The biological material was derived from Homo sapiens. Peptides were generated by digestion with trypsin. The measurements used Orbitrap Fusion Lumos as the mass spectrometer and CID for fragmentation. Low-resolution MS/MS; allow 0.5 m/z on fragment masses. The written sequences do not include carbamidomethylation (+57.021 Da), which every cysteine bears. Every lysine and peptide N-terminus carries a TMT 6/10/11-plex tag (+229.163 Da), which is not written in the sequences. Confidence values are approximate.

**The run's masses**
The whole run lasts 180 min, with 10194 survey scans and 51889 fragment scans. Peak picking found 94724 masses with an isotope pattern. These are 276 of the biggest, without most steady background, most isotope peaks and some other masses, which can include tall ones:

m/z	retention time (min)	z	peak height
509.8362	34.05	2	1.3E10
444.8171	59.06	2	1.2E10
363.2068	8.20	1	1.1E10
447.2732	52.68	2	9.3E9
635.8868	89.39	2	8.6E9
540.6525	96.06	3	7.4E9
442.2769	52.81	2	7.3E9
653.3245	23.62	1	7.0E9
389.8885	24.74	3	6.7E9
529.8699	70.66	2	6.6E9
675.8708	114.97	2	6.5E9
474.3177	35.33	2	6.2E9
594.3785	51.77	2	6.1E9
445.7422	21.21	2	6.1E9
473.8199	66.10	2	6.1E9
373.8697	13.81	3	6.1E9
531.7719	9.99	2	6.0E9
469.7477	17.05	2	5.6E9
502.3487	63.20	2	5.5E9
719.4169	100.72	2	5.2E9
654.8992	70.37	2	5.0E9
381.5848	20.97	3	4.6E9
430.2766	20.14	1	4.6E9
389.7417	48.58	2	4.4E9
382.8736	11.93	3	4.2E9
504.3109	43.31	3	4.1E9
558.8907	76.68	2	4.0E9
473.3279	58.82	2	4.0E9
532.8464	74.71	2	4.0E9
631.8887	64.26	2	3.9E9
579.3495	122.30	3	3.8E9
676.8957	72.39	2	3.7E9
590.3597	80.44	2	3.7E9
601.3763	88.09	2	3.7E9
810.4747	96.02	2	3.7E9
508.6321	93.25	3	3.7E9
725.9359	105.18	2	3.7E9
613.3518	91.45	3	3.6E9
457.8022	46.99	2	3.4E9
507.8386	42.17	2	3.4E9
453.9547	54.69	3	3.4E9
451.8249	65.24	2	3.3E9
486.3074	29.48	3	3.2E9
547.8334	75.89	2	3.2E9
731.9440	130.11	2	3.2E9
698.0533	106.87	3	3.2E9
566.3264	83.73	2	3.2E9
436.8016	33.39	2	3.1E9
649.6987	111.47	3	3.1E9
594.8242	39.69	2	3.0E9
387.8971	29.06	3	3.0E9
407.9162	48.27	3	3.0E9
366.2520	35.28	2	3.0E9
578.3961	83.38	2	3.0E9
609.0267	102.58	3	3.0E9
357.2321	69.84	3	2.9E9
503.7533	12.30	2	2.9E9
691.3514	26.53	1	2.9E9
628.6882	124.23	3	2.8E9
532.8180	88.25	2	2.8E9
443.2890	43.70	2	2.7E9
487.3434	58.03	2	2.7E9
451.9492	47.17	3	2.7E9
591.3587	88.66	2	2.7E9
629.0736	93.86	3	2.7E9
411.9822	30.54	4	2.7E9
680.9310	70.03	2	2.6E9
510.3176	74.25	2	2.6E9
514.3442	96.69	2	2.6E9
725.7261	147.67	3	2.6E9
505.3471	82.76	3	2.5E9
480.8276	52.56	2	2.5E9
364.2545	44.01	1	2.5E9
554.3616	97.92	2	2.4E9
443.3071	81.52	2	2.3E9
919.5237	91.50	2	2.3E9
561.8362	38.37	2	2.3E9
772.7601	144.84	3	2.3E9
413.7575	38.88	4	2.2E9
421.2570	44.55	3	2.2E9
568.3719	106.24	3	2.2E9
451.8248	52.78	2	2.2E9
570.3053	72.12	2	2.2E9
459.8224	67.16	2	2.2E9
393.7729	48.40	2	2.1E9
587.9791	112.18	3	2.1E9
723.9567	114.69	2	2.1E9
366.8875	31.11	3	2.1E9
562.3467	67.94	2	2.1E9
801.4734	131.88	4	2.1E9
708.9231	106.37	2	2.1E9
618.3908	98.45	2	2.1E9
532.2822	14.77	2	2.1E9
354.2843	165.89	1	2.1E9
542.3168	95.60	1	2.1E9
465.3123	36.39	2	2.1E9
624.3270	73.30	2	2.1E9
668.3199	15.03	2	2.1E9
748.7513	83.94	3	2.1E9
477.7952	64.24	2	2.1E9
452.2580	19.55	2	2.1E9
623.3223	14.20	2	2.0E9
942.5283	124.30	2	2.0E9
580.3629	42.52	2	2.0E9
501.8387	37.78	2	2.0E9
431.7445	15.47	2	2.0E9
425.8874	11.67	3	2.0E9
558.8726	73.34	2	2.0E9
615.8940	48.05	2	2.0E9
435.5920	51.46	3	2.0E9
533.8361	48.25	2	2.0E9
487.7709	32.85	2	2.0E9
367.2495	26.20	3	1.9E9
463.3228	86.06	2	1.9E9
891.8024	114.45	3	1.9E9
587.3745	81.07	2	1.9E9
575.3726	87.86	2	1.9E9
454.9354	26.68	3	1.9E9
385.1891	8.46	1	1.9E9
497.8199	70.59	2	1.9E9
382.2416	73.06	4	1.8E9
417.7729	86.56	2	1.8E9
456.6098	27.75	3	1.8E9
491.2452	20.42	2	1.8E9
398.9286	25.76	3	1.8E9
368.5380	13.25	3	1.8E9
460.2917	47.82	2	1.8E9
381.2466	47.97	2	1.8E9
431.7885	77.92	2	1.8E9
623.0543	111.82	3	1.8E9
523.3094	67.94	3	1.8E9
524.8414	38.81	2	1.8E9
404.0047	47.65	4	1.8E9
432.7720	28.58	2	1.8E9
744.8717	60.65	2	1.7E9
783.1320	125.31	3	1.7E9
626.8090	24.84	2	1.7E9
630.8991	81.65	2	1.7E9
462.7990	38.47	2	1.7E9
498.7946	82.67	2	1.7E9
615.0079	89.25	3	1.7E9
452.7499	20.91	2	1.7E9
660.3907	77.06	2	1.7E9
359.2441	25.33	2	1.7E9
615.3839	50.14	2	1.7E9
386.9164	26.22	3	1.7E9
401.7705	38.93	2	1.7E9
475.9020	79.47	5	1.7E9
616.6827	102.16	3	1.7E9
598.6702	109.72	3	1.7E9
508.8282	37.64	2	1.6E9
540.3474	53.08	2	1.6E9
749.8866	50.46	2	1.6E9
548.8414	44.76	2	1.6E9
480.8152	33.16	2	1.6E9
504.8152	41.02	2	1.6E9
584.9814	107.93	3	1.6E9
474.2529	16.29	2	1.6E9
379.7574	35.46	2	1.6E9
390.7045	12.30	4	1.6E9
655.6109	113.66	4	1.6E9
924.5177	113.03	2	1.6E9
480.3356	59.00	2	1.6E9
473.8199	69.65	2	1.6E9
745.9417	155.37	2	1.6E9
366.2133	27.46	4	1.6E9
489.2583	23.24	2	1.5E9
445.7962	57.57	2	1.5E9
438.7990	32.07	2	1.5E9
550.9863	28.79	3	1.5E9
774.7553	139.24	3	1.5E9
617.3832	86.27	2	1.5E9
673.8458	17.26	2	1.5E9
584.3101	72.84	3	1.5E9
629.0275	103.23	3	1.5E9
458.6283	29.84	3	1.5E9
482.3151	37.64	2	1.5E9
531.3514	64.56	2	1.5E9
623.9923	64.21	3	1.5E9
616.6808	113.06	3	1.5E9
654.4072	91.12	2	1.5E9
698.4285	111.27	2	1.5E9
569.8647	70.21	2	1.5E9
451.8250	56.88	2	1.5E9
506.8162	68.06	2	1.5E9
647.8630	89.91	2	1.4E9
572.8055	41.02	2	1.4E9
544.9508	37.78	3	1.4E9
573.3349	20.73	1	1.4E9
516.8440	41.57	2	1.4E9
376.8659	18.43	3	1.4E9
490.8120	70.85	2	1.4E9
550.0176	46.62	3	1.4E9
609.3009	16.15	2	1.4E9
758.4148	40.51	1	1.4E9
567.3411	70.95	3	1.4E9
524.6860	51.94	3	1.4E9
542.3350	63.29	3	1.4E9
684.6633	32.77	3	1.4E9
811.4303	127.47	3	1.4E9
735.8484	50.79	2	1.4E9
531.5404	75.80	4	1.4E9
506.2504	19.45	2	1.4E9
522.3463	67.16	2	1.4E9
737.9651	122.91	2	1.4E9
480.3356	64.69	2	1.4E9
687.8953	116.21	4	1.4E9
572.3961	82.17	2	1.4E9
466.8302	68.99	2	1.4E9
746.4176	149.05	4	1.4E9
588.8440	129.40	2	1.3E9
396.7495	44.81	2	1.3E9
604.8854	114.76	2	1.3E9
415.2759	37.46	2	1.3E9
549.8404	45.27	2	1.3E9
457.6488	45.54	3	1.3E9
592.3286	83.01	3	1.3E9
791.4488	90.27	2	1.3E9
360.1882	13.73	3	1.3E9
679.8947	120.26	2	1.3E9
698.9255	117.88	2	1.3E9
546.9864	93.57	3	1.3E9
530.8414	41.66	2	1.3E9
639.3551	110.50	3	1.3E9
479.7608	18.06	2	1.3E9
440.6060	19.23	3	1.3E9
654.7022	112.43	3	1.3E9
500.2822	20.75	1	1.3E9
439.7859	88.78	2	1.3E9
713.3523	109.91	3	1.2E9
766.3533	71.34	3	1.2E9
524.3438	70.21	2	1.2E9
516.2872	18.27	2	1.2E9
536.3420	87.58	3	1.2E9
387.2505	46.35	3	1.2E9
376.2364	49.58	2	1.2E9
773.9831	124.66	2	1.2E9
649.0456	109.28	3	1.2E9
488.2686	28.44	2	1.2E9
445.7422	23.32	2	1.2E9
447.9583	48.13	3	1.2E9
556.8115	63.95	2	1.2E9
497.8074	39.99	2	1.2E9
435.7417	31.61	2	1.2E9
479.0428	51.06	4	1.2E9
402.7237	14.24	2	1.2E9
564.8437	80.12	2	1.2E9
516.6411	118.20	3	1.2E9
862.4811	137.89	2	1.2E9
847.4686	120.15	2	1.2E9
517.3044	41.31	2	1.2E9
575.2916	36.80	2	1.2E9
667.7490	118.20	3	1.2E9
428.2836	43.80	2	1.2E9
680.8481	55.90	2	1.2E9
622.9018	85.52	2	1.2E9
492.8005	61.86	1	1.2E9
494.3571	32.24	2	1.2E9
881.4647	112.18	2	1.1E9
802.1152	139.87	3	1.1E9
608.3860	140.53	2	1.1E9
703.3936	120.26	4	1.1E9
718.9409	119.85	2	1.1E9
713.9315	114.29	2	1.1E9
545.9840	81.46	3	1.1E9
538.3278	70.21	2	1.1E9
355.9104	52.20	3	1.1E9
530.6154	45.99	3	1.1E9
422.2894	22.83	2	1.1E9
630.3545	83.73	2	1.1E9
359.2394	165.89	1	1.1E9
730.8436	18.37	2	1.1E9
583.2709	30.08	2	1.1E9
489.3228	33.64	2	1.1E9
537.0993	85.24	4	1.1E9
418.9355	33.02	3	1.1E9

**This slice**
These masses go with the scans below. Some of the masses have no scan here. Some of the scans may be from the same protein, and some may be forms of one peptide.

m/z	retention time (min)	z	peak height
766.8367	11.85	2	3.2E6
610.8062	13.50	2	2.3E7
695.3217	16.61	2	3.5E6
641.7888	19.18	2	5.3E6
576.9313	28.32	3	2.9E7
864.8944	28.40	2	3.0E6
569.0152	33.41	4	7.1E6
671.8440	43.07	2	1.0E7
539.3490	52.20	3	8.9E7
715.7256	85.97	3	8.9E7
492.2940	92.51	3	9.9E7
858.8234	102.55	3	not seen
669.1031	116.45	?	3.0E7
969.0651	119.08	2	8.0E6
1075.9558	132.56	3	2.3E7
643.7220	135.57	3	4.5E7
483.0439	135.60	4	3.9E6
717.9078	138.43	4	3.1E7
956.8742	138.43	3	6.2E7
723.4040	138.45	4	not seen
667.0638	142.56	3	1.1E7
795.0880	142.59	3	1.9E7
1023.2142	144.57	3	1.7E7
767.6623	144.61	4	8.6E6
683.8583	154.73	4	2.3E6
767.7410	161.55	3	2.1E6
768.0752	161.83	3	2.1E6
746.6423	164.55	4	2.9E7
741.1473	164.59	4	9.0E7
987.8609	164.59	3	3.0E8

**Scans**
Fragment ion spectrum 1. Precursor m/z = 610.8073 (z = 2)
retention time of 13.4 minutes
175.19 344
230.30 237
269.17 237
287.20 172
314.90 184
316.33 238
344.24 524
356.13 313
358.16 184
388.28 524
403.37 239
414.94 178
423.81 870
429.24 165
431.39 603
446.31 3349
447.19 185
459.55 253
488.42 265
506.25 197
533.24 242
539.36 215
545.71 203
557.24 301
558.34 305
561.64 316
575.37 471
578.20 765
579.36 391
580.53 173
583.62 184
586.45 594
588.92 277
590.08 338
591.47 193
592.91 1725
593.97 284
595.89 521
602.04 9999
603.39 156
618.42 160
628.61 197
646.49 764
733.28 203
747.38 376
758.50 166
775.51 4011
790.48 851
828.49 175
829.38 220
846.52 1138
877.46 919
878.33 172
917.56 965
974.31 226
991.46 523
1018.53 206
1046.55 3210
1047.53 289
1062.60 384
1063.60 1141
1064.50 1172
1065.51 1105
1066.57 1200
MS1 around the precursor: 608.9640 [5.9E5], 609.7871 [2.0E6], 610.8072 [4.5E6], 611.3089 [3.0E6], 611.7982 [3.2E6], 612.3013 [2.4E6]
Leading candidate: NSGSAEAAER
Estimated confidence: secure, 99%
Assigned peaks: y1 = 175.19 | a1 = 316.33 | b1 = 344.24 | a2 = 403.37 | b2 = 431.39 | y4 = 446.31 | y4 iso1 = 447.19 | b3 = 488.42 | parent-H2O++ = 602.04 | b6 = 775.51 | y8 = 790.48 | b7-H2O = 828.49 | b7 = 846.52 | y9 = 877.46 | y9 iso1 = 878.33 | b8 = 917.56 | b9 = 1046.55 | b9 iso1 = 1047.53

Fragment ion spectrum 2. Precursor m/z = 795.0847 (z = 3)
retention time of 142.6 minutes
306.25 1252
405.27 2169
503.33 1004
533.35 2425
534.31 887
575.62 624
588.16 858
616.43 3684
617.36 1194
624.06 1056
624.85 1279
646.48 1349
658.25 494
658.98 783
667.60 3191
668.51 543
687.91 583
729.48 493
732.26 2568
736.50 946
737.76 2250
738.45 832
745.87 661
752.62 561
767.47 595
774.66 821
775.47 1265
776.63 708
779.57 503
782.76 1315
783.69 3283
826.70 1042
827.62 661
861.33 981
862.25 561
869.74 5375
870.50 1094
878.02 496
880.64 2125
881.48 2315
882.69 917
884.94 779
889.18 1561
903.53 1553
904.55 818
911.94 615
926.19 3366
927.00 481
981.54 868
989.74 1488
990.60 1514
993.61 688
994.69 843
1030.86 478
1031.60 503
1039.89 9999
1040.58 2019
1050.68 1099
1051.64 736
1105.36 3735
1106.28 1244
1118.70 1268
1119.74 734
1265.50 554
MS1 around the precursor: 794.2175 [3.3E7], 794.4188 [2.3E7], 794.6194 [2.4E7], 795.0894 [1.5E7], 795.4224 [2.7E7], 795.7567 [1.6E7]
Leading candidate: SSVLPLYENTFQELQVMR
Estimated confidence: secure, 99%
Assigned peaks: y2 = 306.25 | y3 = 405.27 | b3 = 503.33 | y4 = 533.35 | y4 iso1 = 534.31 | b4 = 616.43 | b4 iso1 = 617.36 | y5 = 646.48 | b10++ = 667.60 | y6 = 775.47 | y6 iso1 = 776.63 | y12++ = 779.57 | b6 = 826.70 | b6 iso1 = 827.62 | b13++ = 869.74 | y7 = 903.53 | y7 iso1 = 904.55 | b14++ = 926.19 | b7 = 989.74 | b16++ = 1039.89 | y8 = 1050.68 | y8 iso1 = 1051.64 | b17++ = 1105.36 | b8 = 1118.70 | b8 iso1 = 1119.74

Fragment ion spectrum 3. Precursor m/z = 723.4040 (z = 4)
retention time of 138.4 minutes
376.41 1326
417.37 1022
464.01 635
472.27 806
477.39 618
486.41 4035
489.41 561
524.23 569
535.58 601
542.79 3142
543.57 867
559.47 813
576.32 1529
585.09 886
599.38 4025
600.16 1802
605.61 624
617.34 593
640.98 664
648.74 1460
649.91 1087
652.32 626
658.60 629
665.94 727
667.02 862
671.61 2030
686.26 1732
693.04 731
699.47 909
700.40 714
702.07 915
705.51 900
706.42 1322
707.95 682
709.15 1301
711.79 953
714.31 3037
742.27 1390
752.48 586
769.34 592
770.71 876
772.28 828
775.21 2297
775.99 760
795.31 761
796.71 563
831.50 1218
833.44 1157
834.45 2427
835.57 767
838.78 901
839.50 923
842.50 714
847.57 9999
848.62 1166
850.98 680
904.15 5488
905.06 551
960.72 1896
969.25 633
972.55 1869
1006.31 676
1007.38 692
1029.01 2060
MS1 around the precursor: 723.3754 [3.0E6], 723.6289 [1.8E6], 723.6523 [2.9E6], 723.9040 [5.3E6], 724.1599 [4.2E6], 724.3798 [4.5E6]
Leading candidate: TVEFQHIIPISAVTGEGIEELK with a sodium ion in place of a proton (+21.982 Da) (unlocalised)
Estimated confidence: uncertain, 40%
Other possibilities: none of these [uncertain, 60%]
Assigned peaks: y1 = 376.41 | y2-NH3 = 472.27 | b6++ = 486.41 | y2 = 489.41 | b7++ = 542.79 | b3 = 559.47 | b8++ = 599.38 | b4 = 706.42 | y12++ = 742.27 | b13++ = 833.44 | b5 = 834.45 | b5 iso1 = 835.57 | y5-H2O = 842.50 | y14++ = 847.57 | y15++ = 904.15 | y16++ = 960.72 | y17++ = 1029.01

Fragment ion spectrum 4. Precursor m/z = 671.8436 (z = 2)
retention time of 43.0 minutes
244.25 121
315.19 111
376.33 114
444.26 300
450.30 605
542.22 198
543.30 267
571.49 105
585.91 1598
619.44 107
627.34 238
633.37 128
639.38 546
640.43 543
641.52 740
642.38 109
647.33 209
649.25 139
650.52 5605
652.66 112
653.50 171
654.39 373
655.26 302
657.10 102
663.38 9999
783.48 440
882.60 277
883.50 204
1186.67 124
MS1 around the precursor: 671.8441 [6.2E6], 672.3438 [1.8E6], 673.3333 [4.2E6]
Leading candidate: EEAPQSEAPR
Estimated confidence: uncertain, 60%
Other possibilities: none of these [uncertain, 40%]
Assigned peaks: b4-NH3 = 639.38

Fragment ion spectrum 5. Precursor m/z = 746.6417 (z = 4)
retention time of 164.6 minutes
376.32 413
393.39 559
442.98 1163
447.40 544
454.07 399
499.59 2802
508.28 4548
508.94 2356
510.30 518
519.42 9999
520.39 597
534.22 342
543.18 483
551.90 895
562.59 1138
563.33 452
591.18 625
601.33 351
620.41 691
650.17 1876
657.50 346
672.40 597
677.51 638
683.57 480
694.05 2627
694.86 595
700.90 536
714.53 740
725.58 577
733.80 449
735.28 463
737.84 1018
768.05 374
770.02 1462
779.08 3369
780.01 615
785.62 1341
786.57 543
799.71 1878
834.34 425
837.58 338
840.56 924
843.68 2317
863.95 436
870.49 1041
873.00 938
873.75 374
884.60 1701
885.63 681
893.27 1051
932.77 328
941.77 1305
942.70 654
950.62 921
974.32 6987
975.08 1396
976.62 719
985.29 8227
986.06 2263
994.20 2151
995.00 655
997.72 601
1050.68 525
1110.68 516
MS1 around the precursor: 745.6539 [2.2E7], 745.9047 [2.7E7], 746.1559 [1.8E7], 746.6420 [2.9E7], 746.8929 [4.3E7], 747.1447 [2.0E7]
Leading candidate: TDLLIVLSDVEGLFDSPPGSDDAK plus a sodium ion in place of a proton (+21.982 Da), site not determined
Estimated confidence: probable, 90%
Assigned peaks: y1 = 376.32 | b6++ = 442.98 | y2 = 447.40 | b7++ or y8-H2O++ = 499.59 | y8++ = 508.28 | y9++ = 551.90 | y3 = 562.59 | b10++ = 650.17 | b4 = 672.40 | y4 = 677.51 | y11++ = 694.05 | y13++ = 779.08 | b5 = 785.62 | b5 iso1 = 786.57 | b13++ = 799.71 | y14++ = 843.68 | b14++ = 873.00 | b6 = 884.60 | b6 iso1 = 885.63 | y15++ = 893.27 | b15++ or y16-H2O++ = 941.77 | y16++ = 950.62 | b16++ = 985.29 | y17++ = 994.20 | b7 = 997.72 | y18++ = 1050.68 | b19++ = 1110.68

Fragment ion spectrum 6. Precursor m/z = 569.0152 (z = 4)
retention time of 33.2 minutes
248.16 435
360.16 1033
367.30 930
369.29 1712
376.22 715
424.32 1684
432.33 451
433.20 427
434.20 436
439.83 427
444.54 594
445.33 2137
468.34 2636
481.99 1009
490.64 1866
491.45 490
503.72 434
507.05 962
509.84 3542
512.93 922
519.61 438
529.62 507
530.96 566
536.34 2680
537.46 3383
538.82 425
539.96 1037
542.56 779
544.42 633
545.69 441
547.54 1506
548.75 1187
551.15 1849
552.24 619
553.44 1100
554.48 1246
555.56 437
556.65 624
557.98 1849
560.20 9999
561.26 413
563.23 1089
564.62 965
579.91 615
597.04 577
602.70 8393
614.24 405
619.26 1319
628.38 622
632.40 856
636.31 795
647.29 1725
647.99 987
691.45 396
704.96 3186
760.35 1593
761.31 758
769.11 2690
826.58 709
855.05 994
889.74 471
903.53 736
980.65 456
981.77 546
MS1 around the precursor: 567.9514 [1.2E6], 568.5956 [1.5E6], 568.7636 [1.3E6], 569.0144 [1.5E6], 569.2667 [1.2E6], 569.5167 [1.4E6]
Leading candidate: HTPGDQDCDELGRETGTR
Estimated confidence: secure, 99%
Assigned peaks: y6++ or b5-H2O++ = 360.16 | b1 = 367.30 | b5++ = 369.29 | y4 = 434.20 | y8++ = 445.33 | b2 = 468.34 | b7++ = 490.64 | y9++ = 509.84 | a3 = 537.46 | y5 = 563.23 | y16+++ = 602.70 | b9-H2O++ = 619.26 | b9++ = 628.38 | y11++ = 647.29 | y12++ = 704.96 | y13++ or b12-H2O++ = 769.11 | y14++ = 826.58 | y15++ = 855.05 | y16++ = 903.53 | b7 = 980.65

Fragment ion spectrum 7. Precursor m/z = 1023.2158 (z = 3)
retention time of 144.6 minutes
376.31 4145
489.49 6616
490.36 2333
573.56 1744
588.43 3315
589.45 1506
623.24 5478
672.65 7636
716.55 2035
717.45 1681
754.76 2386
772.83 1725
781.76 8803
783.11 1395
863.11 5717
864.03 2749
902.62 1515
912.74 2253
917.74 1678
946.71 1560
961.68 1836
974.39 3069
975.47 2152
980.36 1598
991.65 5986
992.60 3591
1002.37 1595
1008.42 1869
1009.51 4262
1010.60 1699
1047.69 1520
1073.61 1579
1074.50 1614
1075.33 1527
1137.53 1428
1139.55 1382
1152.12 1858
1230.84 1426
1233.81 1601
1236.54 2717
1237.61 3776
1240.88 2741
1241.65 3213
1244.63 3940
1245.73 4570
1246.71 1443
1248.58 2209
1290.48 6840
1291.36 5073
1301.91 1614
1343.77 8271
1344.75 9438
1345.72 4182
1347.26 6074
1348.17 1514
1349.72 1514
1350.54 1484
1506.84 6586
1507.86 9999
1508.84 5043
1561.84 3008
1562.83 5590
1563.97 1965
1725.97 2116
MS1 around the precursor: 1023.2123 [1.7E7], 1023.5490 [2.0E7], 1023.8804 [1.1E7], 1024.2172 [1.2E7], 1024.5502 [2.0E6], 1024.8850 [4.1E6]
Leading candidate: IFLIDCPGVVYPSEDSETDIVLK
Estimated confidence: secure, 99%
Assigned peaks: y1 = 376.31 | y2 = 489.49 | b8++ = 573.56 | y3 = 588.43 | y3 iso1 = 589.45 | b4 = 716.55 | y12++ = 781.76 | y13++ = 863.11 | y14++ = 912.74 | y6 = 917.74 | b6 = 991.65 | b6 iso1 = 992.60 | b20++ = 1240.88 | b9 = 1244.63 | y9 = 1248.58 | b21++ = 1290.48 | b10 = 1343.77 | b11 = 1506.84 | y12 = 1561.84

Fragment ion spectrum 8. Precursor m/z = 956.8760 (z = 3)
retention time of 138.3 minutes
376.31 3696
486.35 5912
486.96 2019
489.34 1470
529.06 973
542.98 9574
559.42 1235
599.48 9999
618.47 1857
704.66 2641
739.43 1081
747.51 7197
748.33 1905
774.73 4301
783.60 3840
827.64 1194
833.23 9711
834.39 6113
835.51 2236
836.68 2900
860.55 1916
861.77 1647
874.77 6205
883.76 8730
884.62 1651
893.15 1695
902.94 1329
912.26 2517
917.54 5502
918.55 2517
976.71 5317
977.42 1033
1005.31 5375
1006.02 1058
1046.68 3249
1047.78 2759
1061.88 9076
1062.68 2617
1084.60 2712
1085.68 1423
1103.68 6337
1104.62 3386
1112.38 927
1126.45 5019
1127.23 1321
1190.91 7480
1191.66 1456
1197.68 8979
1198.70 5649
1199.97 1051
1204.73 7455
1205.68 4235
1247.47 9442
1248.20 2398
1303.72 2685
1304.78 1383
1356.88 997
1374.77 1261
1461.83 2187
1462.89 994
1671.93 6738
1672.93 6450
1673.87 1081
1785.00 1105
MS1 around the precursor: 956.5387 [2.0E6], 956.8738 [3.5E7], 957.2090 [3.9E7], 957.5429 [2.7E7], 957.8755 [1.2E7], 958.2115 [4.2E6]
Leading candidate: TVEFQHIIPISAVTGEGIEELK
Estimated confidence: secure, 99%
Assigned peaks: y1 = 376.31 | b6++ = 486.35 | y2 = 489.34 | b7++ = 542.98 | b3 = 559.42 | b8++ = 599.48 | y3 = 618.47 | b10++ = 704.66 | y4 = 747.51 | y4 iso1 = 748.33 | b12++ = 783.60 | y14-H2O++ = 827.64 | b13++ = 833.23 | y14++ = 836.68 | y5 = 860.55 | b14++ = 883.76 | y15++ = 893.15 | b15-H2O++ = 902.94 | b15++ = 912.26 | y6 = 917.54 | y6 iso1 = 918.55 | b16++ = 976.71 | b17++ = 1005.31 | y7 = 1046.68 | b18++ = 1061.88 | b7 = 1084.60 | b7 iso1 = 1085.68 | y8 = 1103.68 | y8 iso1 = 1104.62 | b19++ = 1126.45 | b20++ = 1190.91 | b8 = 1197.68 | b8 iso1 = 1198.70 | y9 = 1204.73 | y9 iso1 = 1205.68 | b21++ = 1247.47 | y10 = 1303.72 | y10 iso1 = 1304.78 | y11 = 1374.77 | y12 = 1461.83 | y12 iso1 = 1462.89 | y14 = 1671.93 | y14 iso1 = 1672.93 | y15 = 1785.00

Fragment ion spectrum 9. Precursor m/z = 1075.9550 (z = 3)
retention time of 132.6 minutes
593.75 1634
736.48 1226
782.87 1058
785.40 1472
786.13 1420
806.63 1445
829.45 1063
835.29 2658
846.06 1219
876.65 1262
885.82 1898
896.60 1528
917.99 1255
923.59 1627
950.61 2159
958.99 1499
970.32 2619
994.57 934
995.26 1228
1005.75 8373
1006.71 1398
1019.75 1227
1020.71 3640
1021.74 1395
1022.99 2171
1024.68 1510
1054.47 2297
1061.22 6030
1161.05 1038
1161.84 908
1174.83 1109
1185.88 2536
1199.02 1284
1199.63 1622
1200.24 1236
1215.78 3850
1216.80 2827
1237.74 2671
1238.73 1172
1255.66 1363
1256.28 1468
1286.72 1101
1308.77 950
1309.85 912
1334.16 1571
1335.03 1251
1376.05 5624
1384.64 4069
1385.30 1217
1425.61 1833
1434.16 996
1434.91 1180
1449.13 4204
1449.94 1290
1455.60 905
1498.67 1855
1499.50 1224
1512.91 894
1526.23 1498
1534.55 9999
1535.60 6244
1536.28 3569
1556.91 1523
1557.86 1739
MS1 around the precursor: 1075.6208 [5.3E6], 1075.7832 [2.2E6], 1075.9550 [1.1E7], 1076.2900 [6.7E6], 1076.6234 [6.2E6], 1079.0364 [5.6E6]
Leading candidate: unknown

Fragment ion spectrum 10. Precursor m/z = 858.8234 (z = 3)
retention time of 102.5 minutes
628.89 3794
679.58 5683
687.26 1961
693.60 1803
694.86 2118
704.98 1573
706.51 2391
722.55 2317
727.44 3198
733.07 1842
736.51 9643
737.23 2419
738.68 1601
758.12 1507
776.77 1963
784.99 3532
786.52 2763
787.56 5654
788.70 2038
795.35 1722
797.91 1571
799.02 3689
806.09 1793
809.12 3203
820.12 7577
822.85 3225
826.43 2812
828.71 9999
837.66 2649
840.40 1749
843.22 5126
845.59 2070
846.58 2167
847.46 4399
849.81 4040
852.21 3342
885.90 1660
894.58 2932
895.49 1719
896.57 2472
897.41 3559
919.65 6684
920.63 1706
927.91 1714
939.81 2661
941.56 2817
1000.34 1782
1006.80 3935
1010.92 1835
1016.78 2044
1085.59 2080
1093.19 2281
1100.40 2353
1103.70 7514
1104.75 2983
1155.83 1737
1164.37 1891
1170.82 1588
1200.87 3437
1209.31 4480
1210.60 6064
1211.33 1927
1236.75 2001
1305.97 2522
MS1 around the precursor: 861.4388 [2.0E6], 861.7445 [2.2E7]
Leading candidate: LSKPPFQTNPSPEMVSK
Estimated confidence: secure, 99%
Assigned peaks: b8++ = 679.58 | y4 = 693.60 | b9++ = 736.51 | b10++ = 784.99 | b3 = 787.56 | b3 iso1 = 788.70 | y12++ = 797.91 | b11++ = 828.71 | y14++ = 894.58 | y6 = 919.65 | y6 iso1 = 920.63 | b13++ = 941.56 | y7 = 1006.80 | b16++ = 1100.40 | y8 = 1103.70 | y8 iso1 = 1104.75

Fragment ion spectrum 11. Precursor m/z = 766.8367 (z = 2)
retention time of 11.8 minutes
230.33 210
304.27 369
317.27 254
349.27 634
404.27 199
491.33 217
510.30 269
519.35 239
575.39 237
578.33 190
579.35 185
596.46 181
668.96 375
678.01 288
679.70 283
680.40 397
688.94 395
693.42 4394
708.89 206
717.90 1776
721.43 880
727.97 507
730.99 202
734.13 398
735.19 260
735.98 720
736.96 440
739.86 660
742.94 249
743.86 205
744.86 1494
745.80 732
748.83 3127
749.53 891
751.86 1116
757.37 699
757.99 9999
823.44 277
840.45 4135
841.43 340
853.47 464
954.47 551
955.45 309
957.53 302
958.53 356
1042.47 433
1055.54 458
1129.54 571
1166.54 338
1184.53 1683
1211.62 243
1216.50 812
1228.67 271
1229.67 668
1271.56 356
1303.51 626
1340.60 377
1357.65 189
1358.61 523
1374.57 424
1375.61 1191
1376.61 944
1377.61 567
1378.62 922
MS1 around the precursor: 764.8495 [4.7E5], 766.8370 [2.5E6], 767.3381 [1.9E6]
Leading candidate: SSSSDCTTESSR
Estimated confidence: secure, 99%
Assigned peaks: b1 = 317.27 | y3 = 349.27 | b2 = 404.27 | b3 = 491.33 | b4 = 578.33 | y5 = 579.35 | y6 = 680.40 | b5 = 693.42 | parent-H2O++ = 757.99 | y7-NH3 = 823.44 | y7 = 840.45 | y7 iso1 = 841.43 | b6 = 853.47 | b7 = 954.47 | y9 = 1042.47 | b8 = 1055.54 | y10 = 1129.54 | b9-H2O = 1166.54 | b9 = 1184.53 | y11 = 1216.50 | b10 = 1271.56 | b11-H2O = 1340.60 | b11 = 1358.61

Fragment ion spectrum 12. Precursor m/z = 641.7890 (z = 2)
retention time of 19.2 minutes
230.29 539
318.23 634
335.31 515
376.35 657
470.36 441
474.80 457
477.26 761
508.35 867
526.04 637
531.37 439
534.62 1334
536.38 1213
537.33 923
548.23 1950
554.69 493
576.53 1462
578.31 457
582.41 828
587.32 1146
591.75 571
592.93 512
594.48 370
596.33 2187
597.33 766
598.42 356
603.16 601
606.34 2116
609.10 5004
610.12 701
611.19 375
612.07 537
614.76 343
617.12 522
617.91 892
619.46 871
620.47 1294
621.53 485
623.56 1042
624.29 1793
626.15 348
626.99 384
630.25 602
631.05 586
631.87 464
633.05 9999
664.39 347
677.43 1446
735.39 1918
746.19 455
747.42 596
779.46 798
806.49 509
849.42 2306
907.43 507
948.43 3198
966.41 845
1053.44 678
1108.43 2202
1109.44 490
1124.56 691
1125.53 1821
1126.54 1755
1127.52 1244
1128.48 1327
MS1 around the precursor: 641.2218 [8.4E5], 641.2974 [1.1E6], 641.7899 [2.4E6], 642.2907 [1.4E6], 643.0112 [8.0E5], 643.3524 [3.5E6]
Leading candidate: SCEENVCR
Estimated confidence: secure, 99%
Assigned peaks: y2-NH3 = 318.23 | y2 = 335.31 | b2 = 477.26 | y4-NH3 = 531.37 | y4 = 548.23 | a3 = 578.31 | b3 = 606.34 | parent-H2O++ = 633.05 | y5 = 677.43 | b4 = 735.39 | y6 = 806.49 | b5 = 849.42 | b6 = 948.43 | y7 = 966.41 | b7 = 1108.43 | b7 iso1 = 1109.44

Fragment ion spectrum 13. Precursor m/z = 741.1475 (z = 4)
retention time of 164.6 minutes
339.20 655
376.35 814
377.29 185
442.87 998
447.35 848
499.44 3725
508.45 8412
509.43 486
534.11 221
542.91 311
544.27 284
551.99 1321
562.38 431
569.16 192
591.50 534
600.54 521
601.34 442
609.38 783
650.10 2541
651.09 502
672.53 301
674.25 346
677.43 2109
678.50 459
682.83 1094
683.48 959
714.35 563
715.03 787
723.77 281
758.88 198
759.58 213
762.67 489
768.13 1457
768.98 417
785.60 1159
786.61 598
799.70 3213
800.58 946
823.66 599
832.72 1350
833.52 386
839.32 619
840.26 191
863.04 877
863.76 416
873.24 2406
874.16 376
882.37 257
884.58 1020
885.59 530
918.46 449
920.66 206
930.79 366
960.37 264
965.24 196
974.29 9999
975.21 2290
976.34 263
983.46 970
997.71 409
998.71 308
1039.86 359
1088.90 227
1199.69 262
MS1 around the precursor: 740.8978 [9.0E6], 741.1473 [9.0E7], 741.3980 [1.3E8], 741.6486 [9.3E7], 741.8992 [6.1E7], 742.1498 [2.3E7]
Against scan 5, this peptide measures about 21.98 Da lighter. Recurring here: that scan's b13++, b14++, y1, y2, y3, y4, y8++ and y9++. Moved by the same mass, divided by the ion's charge: scan 5's b16++ to 974.29, y11++ to 682.83, y13++ to 768.13, y14++ to 832.72, y17++ to 983.46.
Leading candidate: TDLLIVLSDVEGLFDSPPGSDDAK
Estimated confidence: secure, 99%
Assigned peaks: y4++ = 339.20 | y1 = 376.35 | y1 iso1 = 377.29 | b6++ = 442.87 | y2 = 447.35 | b7++ = 499.44 | y8++ = 508.45 | y9++ = 551.99 | y3 = 562.38 | y10++ = 609.38 | b10++ = 650.10 | b4 = 672.53 | y4 = 677.43 | y4 iso1 = 678.50 | y11++ = 682.83 | y13++ = 768.13 | b5 = 785.60 | b5 iso1 = 786.61 | b13++ = 799.70 | y14++ = 832.72 | b14++ = 873.24 | b6 = 884.58 | b6 iso1 = 885.59 | y7 = 918.46 | b16++ = 974.29 | y17++ = 983.46 | b7 = 997.71 | b7 iso1 = 998.71

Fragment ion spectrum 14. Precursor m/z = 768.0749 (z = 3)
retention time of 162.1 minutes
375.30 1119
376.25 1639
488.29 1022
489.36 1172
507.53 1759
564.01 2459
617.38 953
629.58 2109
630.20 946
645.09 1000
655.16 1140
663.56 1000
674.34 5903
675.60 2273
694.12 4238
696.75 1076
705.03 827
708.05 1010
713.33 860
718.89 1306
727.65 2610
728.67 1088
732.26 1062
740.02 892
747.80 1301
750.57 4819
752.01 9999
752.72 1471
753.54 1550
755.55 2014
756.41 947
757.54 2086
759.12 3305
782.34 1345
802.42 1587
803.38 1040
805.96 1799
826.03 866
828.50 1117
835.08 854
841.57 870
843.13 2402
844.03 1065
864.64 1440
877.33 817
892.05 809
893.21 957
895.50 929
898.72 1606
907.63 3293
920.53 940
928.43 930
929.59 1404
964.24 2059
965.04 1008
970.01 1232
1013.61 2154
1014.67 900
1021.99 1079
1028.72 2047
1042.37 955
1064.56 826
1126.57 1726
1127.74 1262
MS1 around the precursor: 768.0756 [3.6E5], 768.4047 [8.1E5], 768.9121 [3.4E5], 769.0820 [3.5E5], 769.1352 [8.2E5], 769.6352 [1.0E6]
Leading candidate: AGGLAEWVLMELQGEIEAR picked at isotope +1
Estimated confidence: secure, 99%
Assigned peaks: y3 = 375.30 | y4 = 488.29 | b9++ = 564.01 | y5 = 617.38 | b10++ = 629.58 | y11++ = 645.09 | y6 = 674.34 | b11++ = 694.12 | b12++ = 750.57 | y7 = 802.42 | y7 iso1 = 803.38 | b14++ or y14-H2O++ = 843.13 | b15++ = 907.63 | b8 = 1013.61 | b8 iso1 = 1014.67 | b17++ = 1028.72 | b9 = 1126.57 | b9 iso1 = 1127.74

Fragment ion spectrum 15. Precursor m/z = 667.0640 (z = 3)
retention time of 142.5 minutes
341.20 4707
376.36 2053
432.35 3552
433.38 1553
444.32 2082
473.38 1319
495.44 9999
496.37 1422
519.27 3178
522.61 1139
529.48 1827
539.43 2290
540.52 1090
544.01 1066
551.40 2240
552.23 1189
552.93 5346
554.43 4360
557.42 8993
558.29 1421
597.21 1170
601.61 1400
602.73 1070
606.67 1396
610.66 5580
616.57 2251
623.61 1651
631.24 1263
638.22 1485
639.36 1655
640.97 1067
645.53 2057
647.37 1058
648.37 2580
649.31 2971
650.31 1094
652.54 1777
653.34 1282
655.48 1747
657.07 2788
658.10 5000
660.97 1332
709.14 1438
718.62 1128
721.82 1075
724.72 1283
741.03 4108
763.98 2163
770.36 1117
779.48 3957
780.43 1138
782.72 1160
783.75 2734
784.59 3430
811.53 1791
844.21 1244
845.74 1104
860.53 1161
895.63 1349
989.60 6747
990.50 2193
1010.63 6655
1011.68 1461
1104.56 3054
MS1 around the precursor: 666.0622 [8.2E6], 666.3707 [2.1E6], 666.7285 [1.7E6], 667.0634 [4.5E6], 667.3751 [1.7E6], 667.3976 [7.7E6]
Leading candidate: LTIIPQDPILFSGSLR
Estimated confidence: secure, 99%
Assigned peaks: y4 = 432.35 | b2 = 444.32 | y9++ = 495.44 | y5 = 519.27 | a3 = 529.48 | b3-H2O = 539.43 | b3-H2O iso1 = 540.52 | y10++ = 552.93 | b8++ = 554.43 | b3 = 557.42 | b3 iso1 = 558.29 | b9++ = 610.66 | y6-H2O = 648.37 | y6-NH3 = 649.31 | y6-NH3 iso1 = 650.31 | b11++ = 741.03 | y7 = 779.48 | y7 iso1 = 780.43 | b12++ = 784.59 | b6 = 895.63 | y9 = 989.60 | y9 iso1 = 990.50 | b7 = 1010.63 | b7 iso1 = 1011.68 | y10 = 1104.56

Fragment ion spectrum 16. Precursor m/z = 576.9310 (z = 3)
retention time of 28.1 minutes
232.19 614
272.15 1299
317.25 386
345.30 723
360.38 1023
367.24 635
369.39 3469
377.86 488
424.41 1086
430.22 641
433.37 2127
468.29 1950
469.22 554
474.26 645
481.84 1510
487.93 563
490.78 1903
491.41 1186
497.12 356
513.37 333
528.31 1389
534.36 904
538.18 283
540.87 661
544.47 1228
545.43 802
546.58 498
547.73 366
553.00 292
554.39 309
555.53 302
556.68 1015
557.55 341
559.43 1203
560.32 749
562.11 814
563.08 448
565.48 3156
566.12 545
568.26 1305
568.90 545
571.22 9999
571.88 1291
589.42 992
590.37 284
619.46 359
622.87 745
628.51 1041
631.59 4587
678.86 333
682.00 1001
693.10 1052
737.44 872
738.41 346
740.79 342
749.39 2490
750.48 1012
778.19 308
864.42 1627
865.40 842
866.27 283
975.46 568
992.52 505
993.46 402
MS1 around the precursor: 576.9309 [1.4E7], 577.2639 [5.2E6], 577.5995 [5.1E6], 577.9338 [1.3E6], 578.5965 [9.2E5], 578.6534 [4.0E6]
Relative to scan 6, the neutral mass is about 544.26 Da lighter. Shared peaks include that scan's b1, b2, b5++, b7++ and b9++. Shifted by that mass, divided by the ion's charge: that scan's y14++ to 554.39 (y9++ here), y16++ to 631.59 (y11++ here).
Leading candidate: HTPGDQDCDELGR
Estimated confidence: secure, 99%
Assigned peaks: y2 = 232.19 | y3 = 345.30 | b1 = 367.24 | b5++ = 369.39 | b6-H2O++ or y7-NH3++ = 424.41 | b2 = 468.29 | b2 iso1 = 469.22 | y4 = 474.26 | b7-H2O++ = 481.84 | b7++ = 490.78 | y9++ = 554.39 | b3 = 565.48 | y5 = 589.42 | y5 iso1 = 590.37 | b9++ = 628.51 | y11++ = 631.59 | y12++ = 682.00 | b10++ = 693.10 | b5 = 737.44 | b5 iso1 = 738.41 | y6 or b11++ = 749.39 | y7 = 864.42 | y8-NH3 = 975.46 | y8 = 992.52 | y8 iso1 = 993.46

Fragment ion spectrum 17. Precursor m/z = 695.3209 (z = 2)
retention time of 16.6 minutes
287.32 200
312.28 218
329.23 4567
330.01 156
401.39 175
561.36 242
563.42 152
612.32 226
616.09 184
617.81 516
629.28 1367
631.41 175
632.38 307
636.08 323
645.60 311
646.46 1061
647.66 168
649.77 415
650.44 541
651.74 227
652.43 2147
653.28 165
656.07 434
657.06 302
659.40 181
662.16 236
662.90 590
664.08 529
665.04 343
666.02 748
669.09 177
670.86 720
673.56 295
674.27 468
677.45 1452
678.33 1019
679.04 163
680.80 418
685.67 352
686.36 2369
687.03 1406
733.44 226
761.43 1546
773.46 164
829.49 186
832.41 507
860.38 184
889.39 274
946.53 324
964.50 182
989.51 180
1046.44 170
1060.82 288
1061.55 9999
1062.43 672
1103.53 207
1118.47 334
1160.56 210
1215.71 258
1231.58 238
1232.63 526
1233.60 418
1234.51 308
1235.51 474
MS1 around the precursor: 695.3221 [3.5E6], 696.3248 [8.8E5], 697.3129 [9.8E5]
Leading candidate: GGGCAEAGGDGPR
Estimated confidence: secure, 99%
Assigned peaks: y3-NH3 = 312.28 | y3 = 329.23 | b4 = 561.36 | y7-NH3 = 612.32 | y7 = 629.28 | b5 = 632.38 | parent-H2O++ = 686.36 | a6 = 733.44 | b6 = 761.43 | b7 = 832.41 | b8 = 889.39 | b9 = 946.53 | b10 = 1061.55 | b10 iso1 = 1062.43 | y12 = 1103.53 | b11 = 1118.47 | b12 = 1215.71

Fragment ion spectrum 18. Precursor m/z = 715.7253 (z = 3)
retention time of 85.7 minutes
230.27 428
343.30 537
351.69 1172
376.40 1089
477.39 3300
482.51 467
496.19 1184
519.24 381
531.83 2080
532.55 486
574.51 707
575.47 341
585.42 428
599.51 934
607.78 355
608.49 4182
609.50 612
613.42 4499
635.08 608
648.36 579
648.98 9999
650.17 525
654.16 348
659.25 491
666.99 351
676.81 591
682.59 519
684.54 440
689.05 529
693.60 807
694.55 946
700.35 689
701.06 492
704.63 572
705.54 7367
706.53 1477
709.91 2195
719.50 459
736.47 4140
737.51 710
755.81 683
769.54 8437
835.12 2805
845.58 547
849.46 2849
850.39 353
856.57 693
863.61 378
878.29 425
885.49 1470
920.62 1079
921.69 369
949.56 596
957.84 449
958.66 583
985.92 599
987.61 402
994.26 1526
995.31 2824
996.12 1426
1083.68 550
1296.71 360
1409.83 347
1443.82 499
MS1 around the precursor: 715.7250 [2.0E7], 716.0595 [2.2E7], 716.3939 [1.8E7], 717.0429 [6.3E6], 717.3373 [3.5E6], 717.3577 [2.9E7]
Leading candidate: KDCEAYALQMTK
Estimated confidence: secure, 99%
Assigned peaks: b2++ = 351.69 | y1 = 376.40 | y2 = 477.39 | b4++ = 496.19 | b5++ = 531.83 | y3 = 608.49 | y3 iso1 = 609.50 | b6++ = 613.42 | b7++ = 648.98 | b2-H2O = 684.54 | b8++ = 705.54 | parent-H2O+++ = 709.91 | y4-NH3 = 719.50 | y4 = 736.47 | y4 iso1 = 737.51 | b9++ = 769.54 | b10++ = 835.12 | b3-NH3 = 845.58 | y5 = 849.46 | y5 iso1 = 850.39 | b11++ = 885.49 | y6 = 920.62 | y6 iso1 = 921.69 | y7 = 1083.68 | b7 = 1296.71 | b8 = 1409.83 | y10 = 1443.82

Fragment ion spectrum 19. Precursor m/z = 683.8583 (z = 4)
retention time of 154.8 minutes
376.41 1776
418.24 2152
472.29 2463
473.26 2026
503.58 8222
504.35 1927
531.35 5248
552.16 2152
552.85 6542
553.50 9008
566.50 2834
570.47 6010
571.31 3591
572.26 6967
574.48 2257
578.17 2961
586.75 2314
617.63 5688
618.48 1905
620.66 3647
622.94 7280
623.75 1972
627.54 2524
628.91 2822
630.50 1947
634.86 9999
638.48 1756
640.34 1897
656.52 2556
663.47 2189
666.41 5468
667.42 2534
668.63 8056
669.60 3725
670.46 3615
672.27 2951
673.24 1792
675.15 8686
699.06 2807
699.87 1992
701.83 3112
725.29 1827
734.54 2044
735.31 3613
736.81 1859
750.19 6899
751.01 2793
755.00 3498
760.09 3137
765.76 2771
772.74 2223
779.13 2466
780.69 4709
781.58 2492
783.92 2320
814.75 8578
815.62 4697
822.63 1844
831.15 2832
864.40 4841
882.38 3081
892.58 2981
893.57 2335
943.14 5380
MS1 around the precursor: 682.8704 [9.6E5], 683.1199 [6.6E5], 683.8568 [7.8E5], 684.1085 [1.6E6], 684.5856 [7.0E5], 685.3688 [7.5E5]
Leading candidate: FATLTELVEYYTQQQGVLQDR picked at isotope +1
Estimated confidence: secure, 99%
Assigned peaks: y3 = 418.24 | y4 = 531.35 | y10++ = 586.75 | y5 = 630.50 | y11++ = 668.63 | b10++ = 699.06 | y12++ = 750.19 | b11++ = 780.69 | y13++ = 814.75 | b12++ = 831.15 | y14++ = 864.40 | b6 = 892.58

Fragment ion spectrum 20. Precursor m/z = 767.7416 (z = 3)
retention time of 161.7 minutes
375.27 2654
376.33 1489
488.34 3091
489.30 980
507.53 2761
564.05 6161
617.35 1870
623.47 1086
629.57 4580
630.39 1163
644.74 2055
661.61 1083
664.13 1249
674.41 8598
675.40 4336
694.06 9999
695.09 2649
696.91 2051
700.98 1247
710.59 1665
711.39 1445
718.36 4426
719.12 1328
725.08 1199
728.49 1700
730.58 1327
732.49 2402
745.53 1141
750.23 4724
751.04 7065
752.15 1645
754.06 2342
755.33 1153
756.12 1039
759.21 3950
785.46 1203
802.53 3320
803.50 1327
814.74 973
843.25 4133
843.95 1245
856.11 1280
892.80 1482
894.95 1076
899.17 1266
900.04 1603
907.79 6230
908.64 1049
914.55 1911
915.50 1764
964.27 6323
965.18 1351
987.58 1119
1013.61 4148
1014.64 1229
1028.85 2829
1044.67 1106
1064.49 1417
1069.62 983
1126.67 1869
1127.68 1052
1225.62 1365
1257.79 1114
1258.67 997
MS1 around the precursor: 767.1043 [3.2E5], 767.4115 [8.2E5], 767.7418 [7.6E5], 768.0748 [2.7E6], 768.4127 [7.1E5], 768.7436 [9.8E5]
Leading candidate: AGGLAEWVLMELQGEIEAR
Estimated confidence: secure, 99%
Assigned peaks: y3 = 375.27 | y4 = 488.34 | y4 iso1 = 489.30 | b9++ = 564.05 | y5 = 617.35 | b10++ = 629.57 | y6 = 674.41 | y6 iso1 = 675.40 | b11++ = 694.06 | b6 = 728.49 | b12++ = 750.23 | y7-NH3 = 785.46 | y7 = 802.53 | y7 iso1 = 803.50 | b13++ = 814.74 | b14++ = 843.25 | b15++ = 907.79 | b7 = 914.55 | y8 = 915.50 | b16++ = 964.27 | b8 = 1013.61 | b8 iso1 = 1014.64 | b17++ = 1028.85 | y9 = 1044.67 | b9 = 1126.67 | b9 iso1 = 1127.68 | b10 = 1257.79 | b10 iso1 = 1258.67

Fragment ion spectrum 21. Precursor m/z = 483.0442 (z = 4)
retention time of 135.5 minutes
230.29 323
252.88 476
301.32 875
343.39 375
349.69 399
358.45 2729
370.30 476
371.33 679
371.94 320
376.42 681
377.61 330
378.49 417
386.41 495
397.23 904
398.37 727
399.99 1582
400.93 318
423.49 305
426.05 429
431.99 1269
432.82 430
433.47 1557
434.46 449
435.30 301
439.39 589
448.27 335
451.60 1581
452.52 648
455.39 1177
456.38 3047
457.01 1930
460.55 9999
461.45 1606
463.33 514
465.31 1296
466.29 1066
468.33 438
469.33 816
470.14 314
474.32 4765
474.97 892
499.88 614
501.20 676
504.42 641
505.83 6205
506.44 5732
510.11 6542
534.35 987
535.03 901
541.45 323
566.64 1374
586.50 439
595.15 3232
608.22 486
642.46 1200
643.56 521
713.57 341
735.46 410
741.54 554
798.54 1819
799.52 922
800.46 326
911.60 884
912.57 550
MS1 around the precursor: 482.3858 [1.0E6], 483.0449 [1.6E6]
Leading candidate: LIADVGLVGFPNAGK
Estimated confidence: secure, 99%
Assigned peaks: b1 = 343.39 | y5++ or y1-H2O = 358.45 | y1 = 376.42 | b6++ = 399.99 | y6++ = 431.99 | y2 = 433.47 | y2 iso1 = 434.46 | b2 or b7++ = 456.38 | y7++ = 460.55 | y3 = 504.42 | b8++ = 505.83 | y8++ = 510.11 | b9++ = 534.35 | y9++ = 566.64 | y10++ = 595.15 | b4 = 642.46 | b4 iso1 = 643.56 | b5 = 741.54 | b6 = 798.54 | b6 iso1 = 799.52 | b7 = 911.60 | b7 iso1 = 912.57

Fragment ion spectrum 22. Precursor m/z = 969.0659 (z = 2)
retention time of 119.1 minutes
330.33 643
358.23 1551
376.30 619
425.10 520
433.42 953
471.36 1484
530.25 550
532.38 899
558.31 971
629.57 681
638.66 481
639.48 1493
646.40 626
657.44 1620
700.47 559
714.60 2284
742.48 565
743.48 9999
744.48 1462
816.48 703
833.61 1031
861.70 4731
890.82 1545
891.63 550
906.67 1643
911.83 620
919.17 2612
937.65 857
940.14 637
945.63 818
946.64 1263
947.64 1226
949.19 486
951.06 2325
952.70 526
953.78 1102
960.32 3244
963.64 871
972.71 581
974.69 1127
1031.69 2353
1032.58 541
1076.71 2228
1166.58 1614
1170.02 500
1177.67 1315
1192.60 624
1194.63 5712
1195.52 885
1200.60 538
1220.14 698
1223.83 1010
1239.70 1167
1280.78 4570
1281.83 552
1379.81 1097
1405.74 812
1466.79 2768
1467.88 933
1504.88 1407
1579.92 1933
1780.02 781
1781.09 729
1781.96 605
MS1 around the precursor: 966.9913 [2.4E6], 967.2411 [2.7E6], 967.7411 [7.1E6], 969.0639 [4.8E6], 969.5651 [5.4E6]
Leading candidate: QISVGFIGYPNVGK
Estimated confidence: secure, 99%
Assigned peaks: a1 = 330.33 | b1 = 358.23 | y1 = 376.30 | y2 = 433.42 | b2 = 471.36 | y3 = 532.38 | b3 = 558.31 | b4-H2O = 639.48 | y4 = 646.40 | b4 = 657.44 | b5 = 714.60 | y5 = 743.48 | y5 iso1 = 744.48 | a6 = 833.61 | b6 = 861.70 | y6 = 906.67 | a7 or y7-NH3 = 946.64 | parent-H2O++ = 960.32 | y7 = 963.64 | b7 = 974.69 | b8 = 1031.69 | b8 iso1 = 1032.58 | y8 = 1076.71 | b9-NH3 = 1177.67 | b9 = 1194.63 | b9 iso1 = 1195.52 | y9 = 1223.83 | y10 = 1280.78 | y10 iso1 = 1281.83 | y11 = 1379.81 | b11 = 1405.74 | y12 = 1466.79 | y12 iso1 = 1467.88 | b12 = 1504.88 | y13 = 1579.92

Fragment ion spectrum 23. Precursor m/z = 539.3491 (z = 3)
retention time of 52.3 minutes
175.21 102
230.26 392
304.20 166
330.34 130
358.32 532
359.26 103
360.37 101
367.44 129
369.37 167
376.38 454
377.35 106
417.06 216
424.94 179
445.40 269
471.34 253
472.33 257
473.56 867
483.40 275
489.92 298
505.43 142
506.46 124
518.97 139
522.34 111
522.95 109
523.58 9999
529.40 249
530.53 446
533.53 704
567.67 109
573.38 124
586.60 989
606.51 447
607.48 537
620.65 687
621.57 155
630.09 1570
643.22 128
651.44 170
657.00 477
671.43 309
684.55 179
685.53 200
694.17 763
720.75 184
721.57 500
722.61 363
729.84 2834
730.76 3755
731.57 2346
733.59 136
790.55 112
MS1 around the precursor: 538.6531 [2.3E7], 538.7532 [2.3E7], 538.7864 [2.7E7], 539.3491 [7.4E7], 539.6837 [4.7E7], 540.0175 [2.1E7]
Leading candidate: QSPELVKK
Estimated confidence: secure, 99%
Assigned peaks: y1 = 376.38 | y1 iso1 = 377.35 | b2 = 445.40 | y4++ = 473.56 | parent-H2O+++ = 533.53 | y6++ = 586.60 | y7++ = 630.09 | b4 = 671.43

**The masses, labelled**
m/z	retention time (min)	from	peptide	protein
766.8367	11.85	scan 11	SSSSDCTTESSR	PRR14L
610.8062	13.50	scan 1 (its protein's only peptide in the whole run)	NSGSAEAAER	DNAJC30 (rests on one peptide)
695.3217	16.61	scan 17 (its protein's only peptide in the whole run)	GGGCAEAGGDGPR	ZNF316 (rests on one peptide)
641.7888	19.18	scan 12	SCEENVCR	PRR14L
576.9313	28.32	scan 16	HTPGDQDCDELGR	CHTF8
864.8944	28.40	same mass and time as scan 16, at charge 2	HTPGDQDCDELGR	CHTF8
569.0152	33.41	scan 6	HTPGDQDCDELGRETGTR	CHTF8
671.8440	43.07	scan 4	EEAPQSEAPR (uncertain)	ITPRID2, if the peptide is right
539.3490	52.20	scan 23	QSPELVKK	OS9
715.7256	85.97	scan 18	KDCEAYALQMTK	MTREX
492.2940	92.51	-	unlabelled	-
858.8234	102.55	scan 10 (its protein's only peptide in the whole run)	LSKPPFQTNPSPEMVSK	ARID4B (rests on one peptide)
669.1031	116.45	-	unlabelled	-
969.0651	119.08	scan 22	QISVGFIGYPNVGK	GNL2
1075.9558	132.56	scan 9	unlabelled	-
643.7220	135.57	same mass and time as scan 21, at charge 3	LIADVGLVGFPNAGK	GTPBP10
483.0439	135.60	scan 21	LIADVGLVGFPNAGK	GTPBP10
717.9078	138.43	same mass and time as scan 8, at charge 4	TVEFQHIIPISAVTGEGIEELK	GTPBP10
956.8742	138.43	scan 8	TVEFQHIIPISAVTGEGIEELK	GTPBP10
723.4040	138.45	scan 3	TVEFQHIIPISAVTGEGIEELK, carrying a sodium ion in place of a proton (+21.982 Da) at an undetermined site (only a guess)	GTPBP10, if the peptide is right
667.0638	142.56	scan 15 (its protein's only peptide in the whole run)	LTIIPQDPILFSGSLR	ABCC2 (rests on one peptide)
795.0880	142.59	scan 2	SSVLPLYENTFQELQVMR	ITPRID2
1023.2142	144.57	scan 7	IFLIDCPGVVYPSEDSETDIVLK	GNL2
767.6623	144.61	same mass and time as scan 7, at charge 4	IFLIDCPGVVYPSEDSETDIVLK	GNL2
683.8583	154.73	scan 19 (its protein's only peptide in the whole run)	FATLTELVEYYTQQQGVLQDR picked at isotope +1	PTPN6 (rests on one peptide)
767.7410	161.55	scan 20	AGGLAEWVLMELQGEIEAR	CHTF8
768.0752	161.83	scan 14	AGGLAEWVLMELQGEIEAR picked at isotope +1	CHTF8
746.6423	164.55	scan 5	TDLLIVLSDVEGLFDSPPGSDDAK and a sodium ion in place of a proton (+21.982 Da), position not fixed by the fragments	ALDH18A1
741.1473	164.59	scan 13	TDLLIVLSDVEGLFDSPPGSDDAK	ALDH18A1
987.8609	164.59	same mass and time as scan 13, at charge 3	TDLLIVLSDVEGLFDSPPGSDDAK	ALDH18A1

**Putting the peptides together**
- Scans 6, 14, 16 and 20: 3 peptides of Chromosome transmission fidelity protein 8 homolog (CHTF8, P0CG13). These scans cover residues 11-29 and 76-93 of its 121 residues.
- Scans 7 and 22: 2 peptides of Nucleolar GTP-binding protein 2 (GNL2, Q13823). These scans cover residues 310-323 and 357-379 of its 731 residues.
- Scans 8 and 21: 2 peptides of GTP-binding protein 10 (GTPBP10, A4D1E9). These scans cover residues 147-161 and 315-336 of its 387 residues. Scan 3 may belong here too.
- Scans 11 and 12: 2 peptides of Protein PRR14L (PRR14L, Q5THK1). These scans cover residues 1131-1138 and 1725-1736 of its 2151 residues.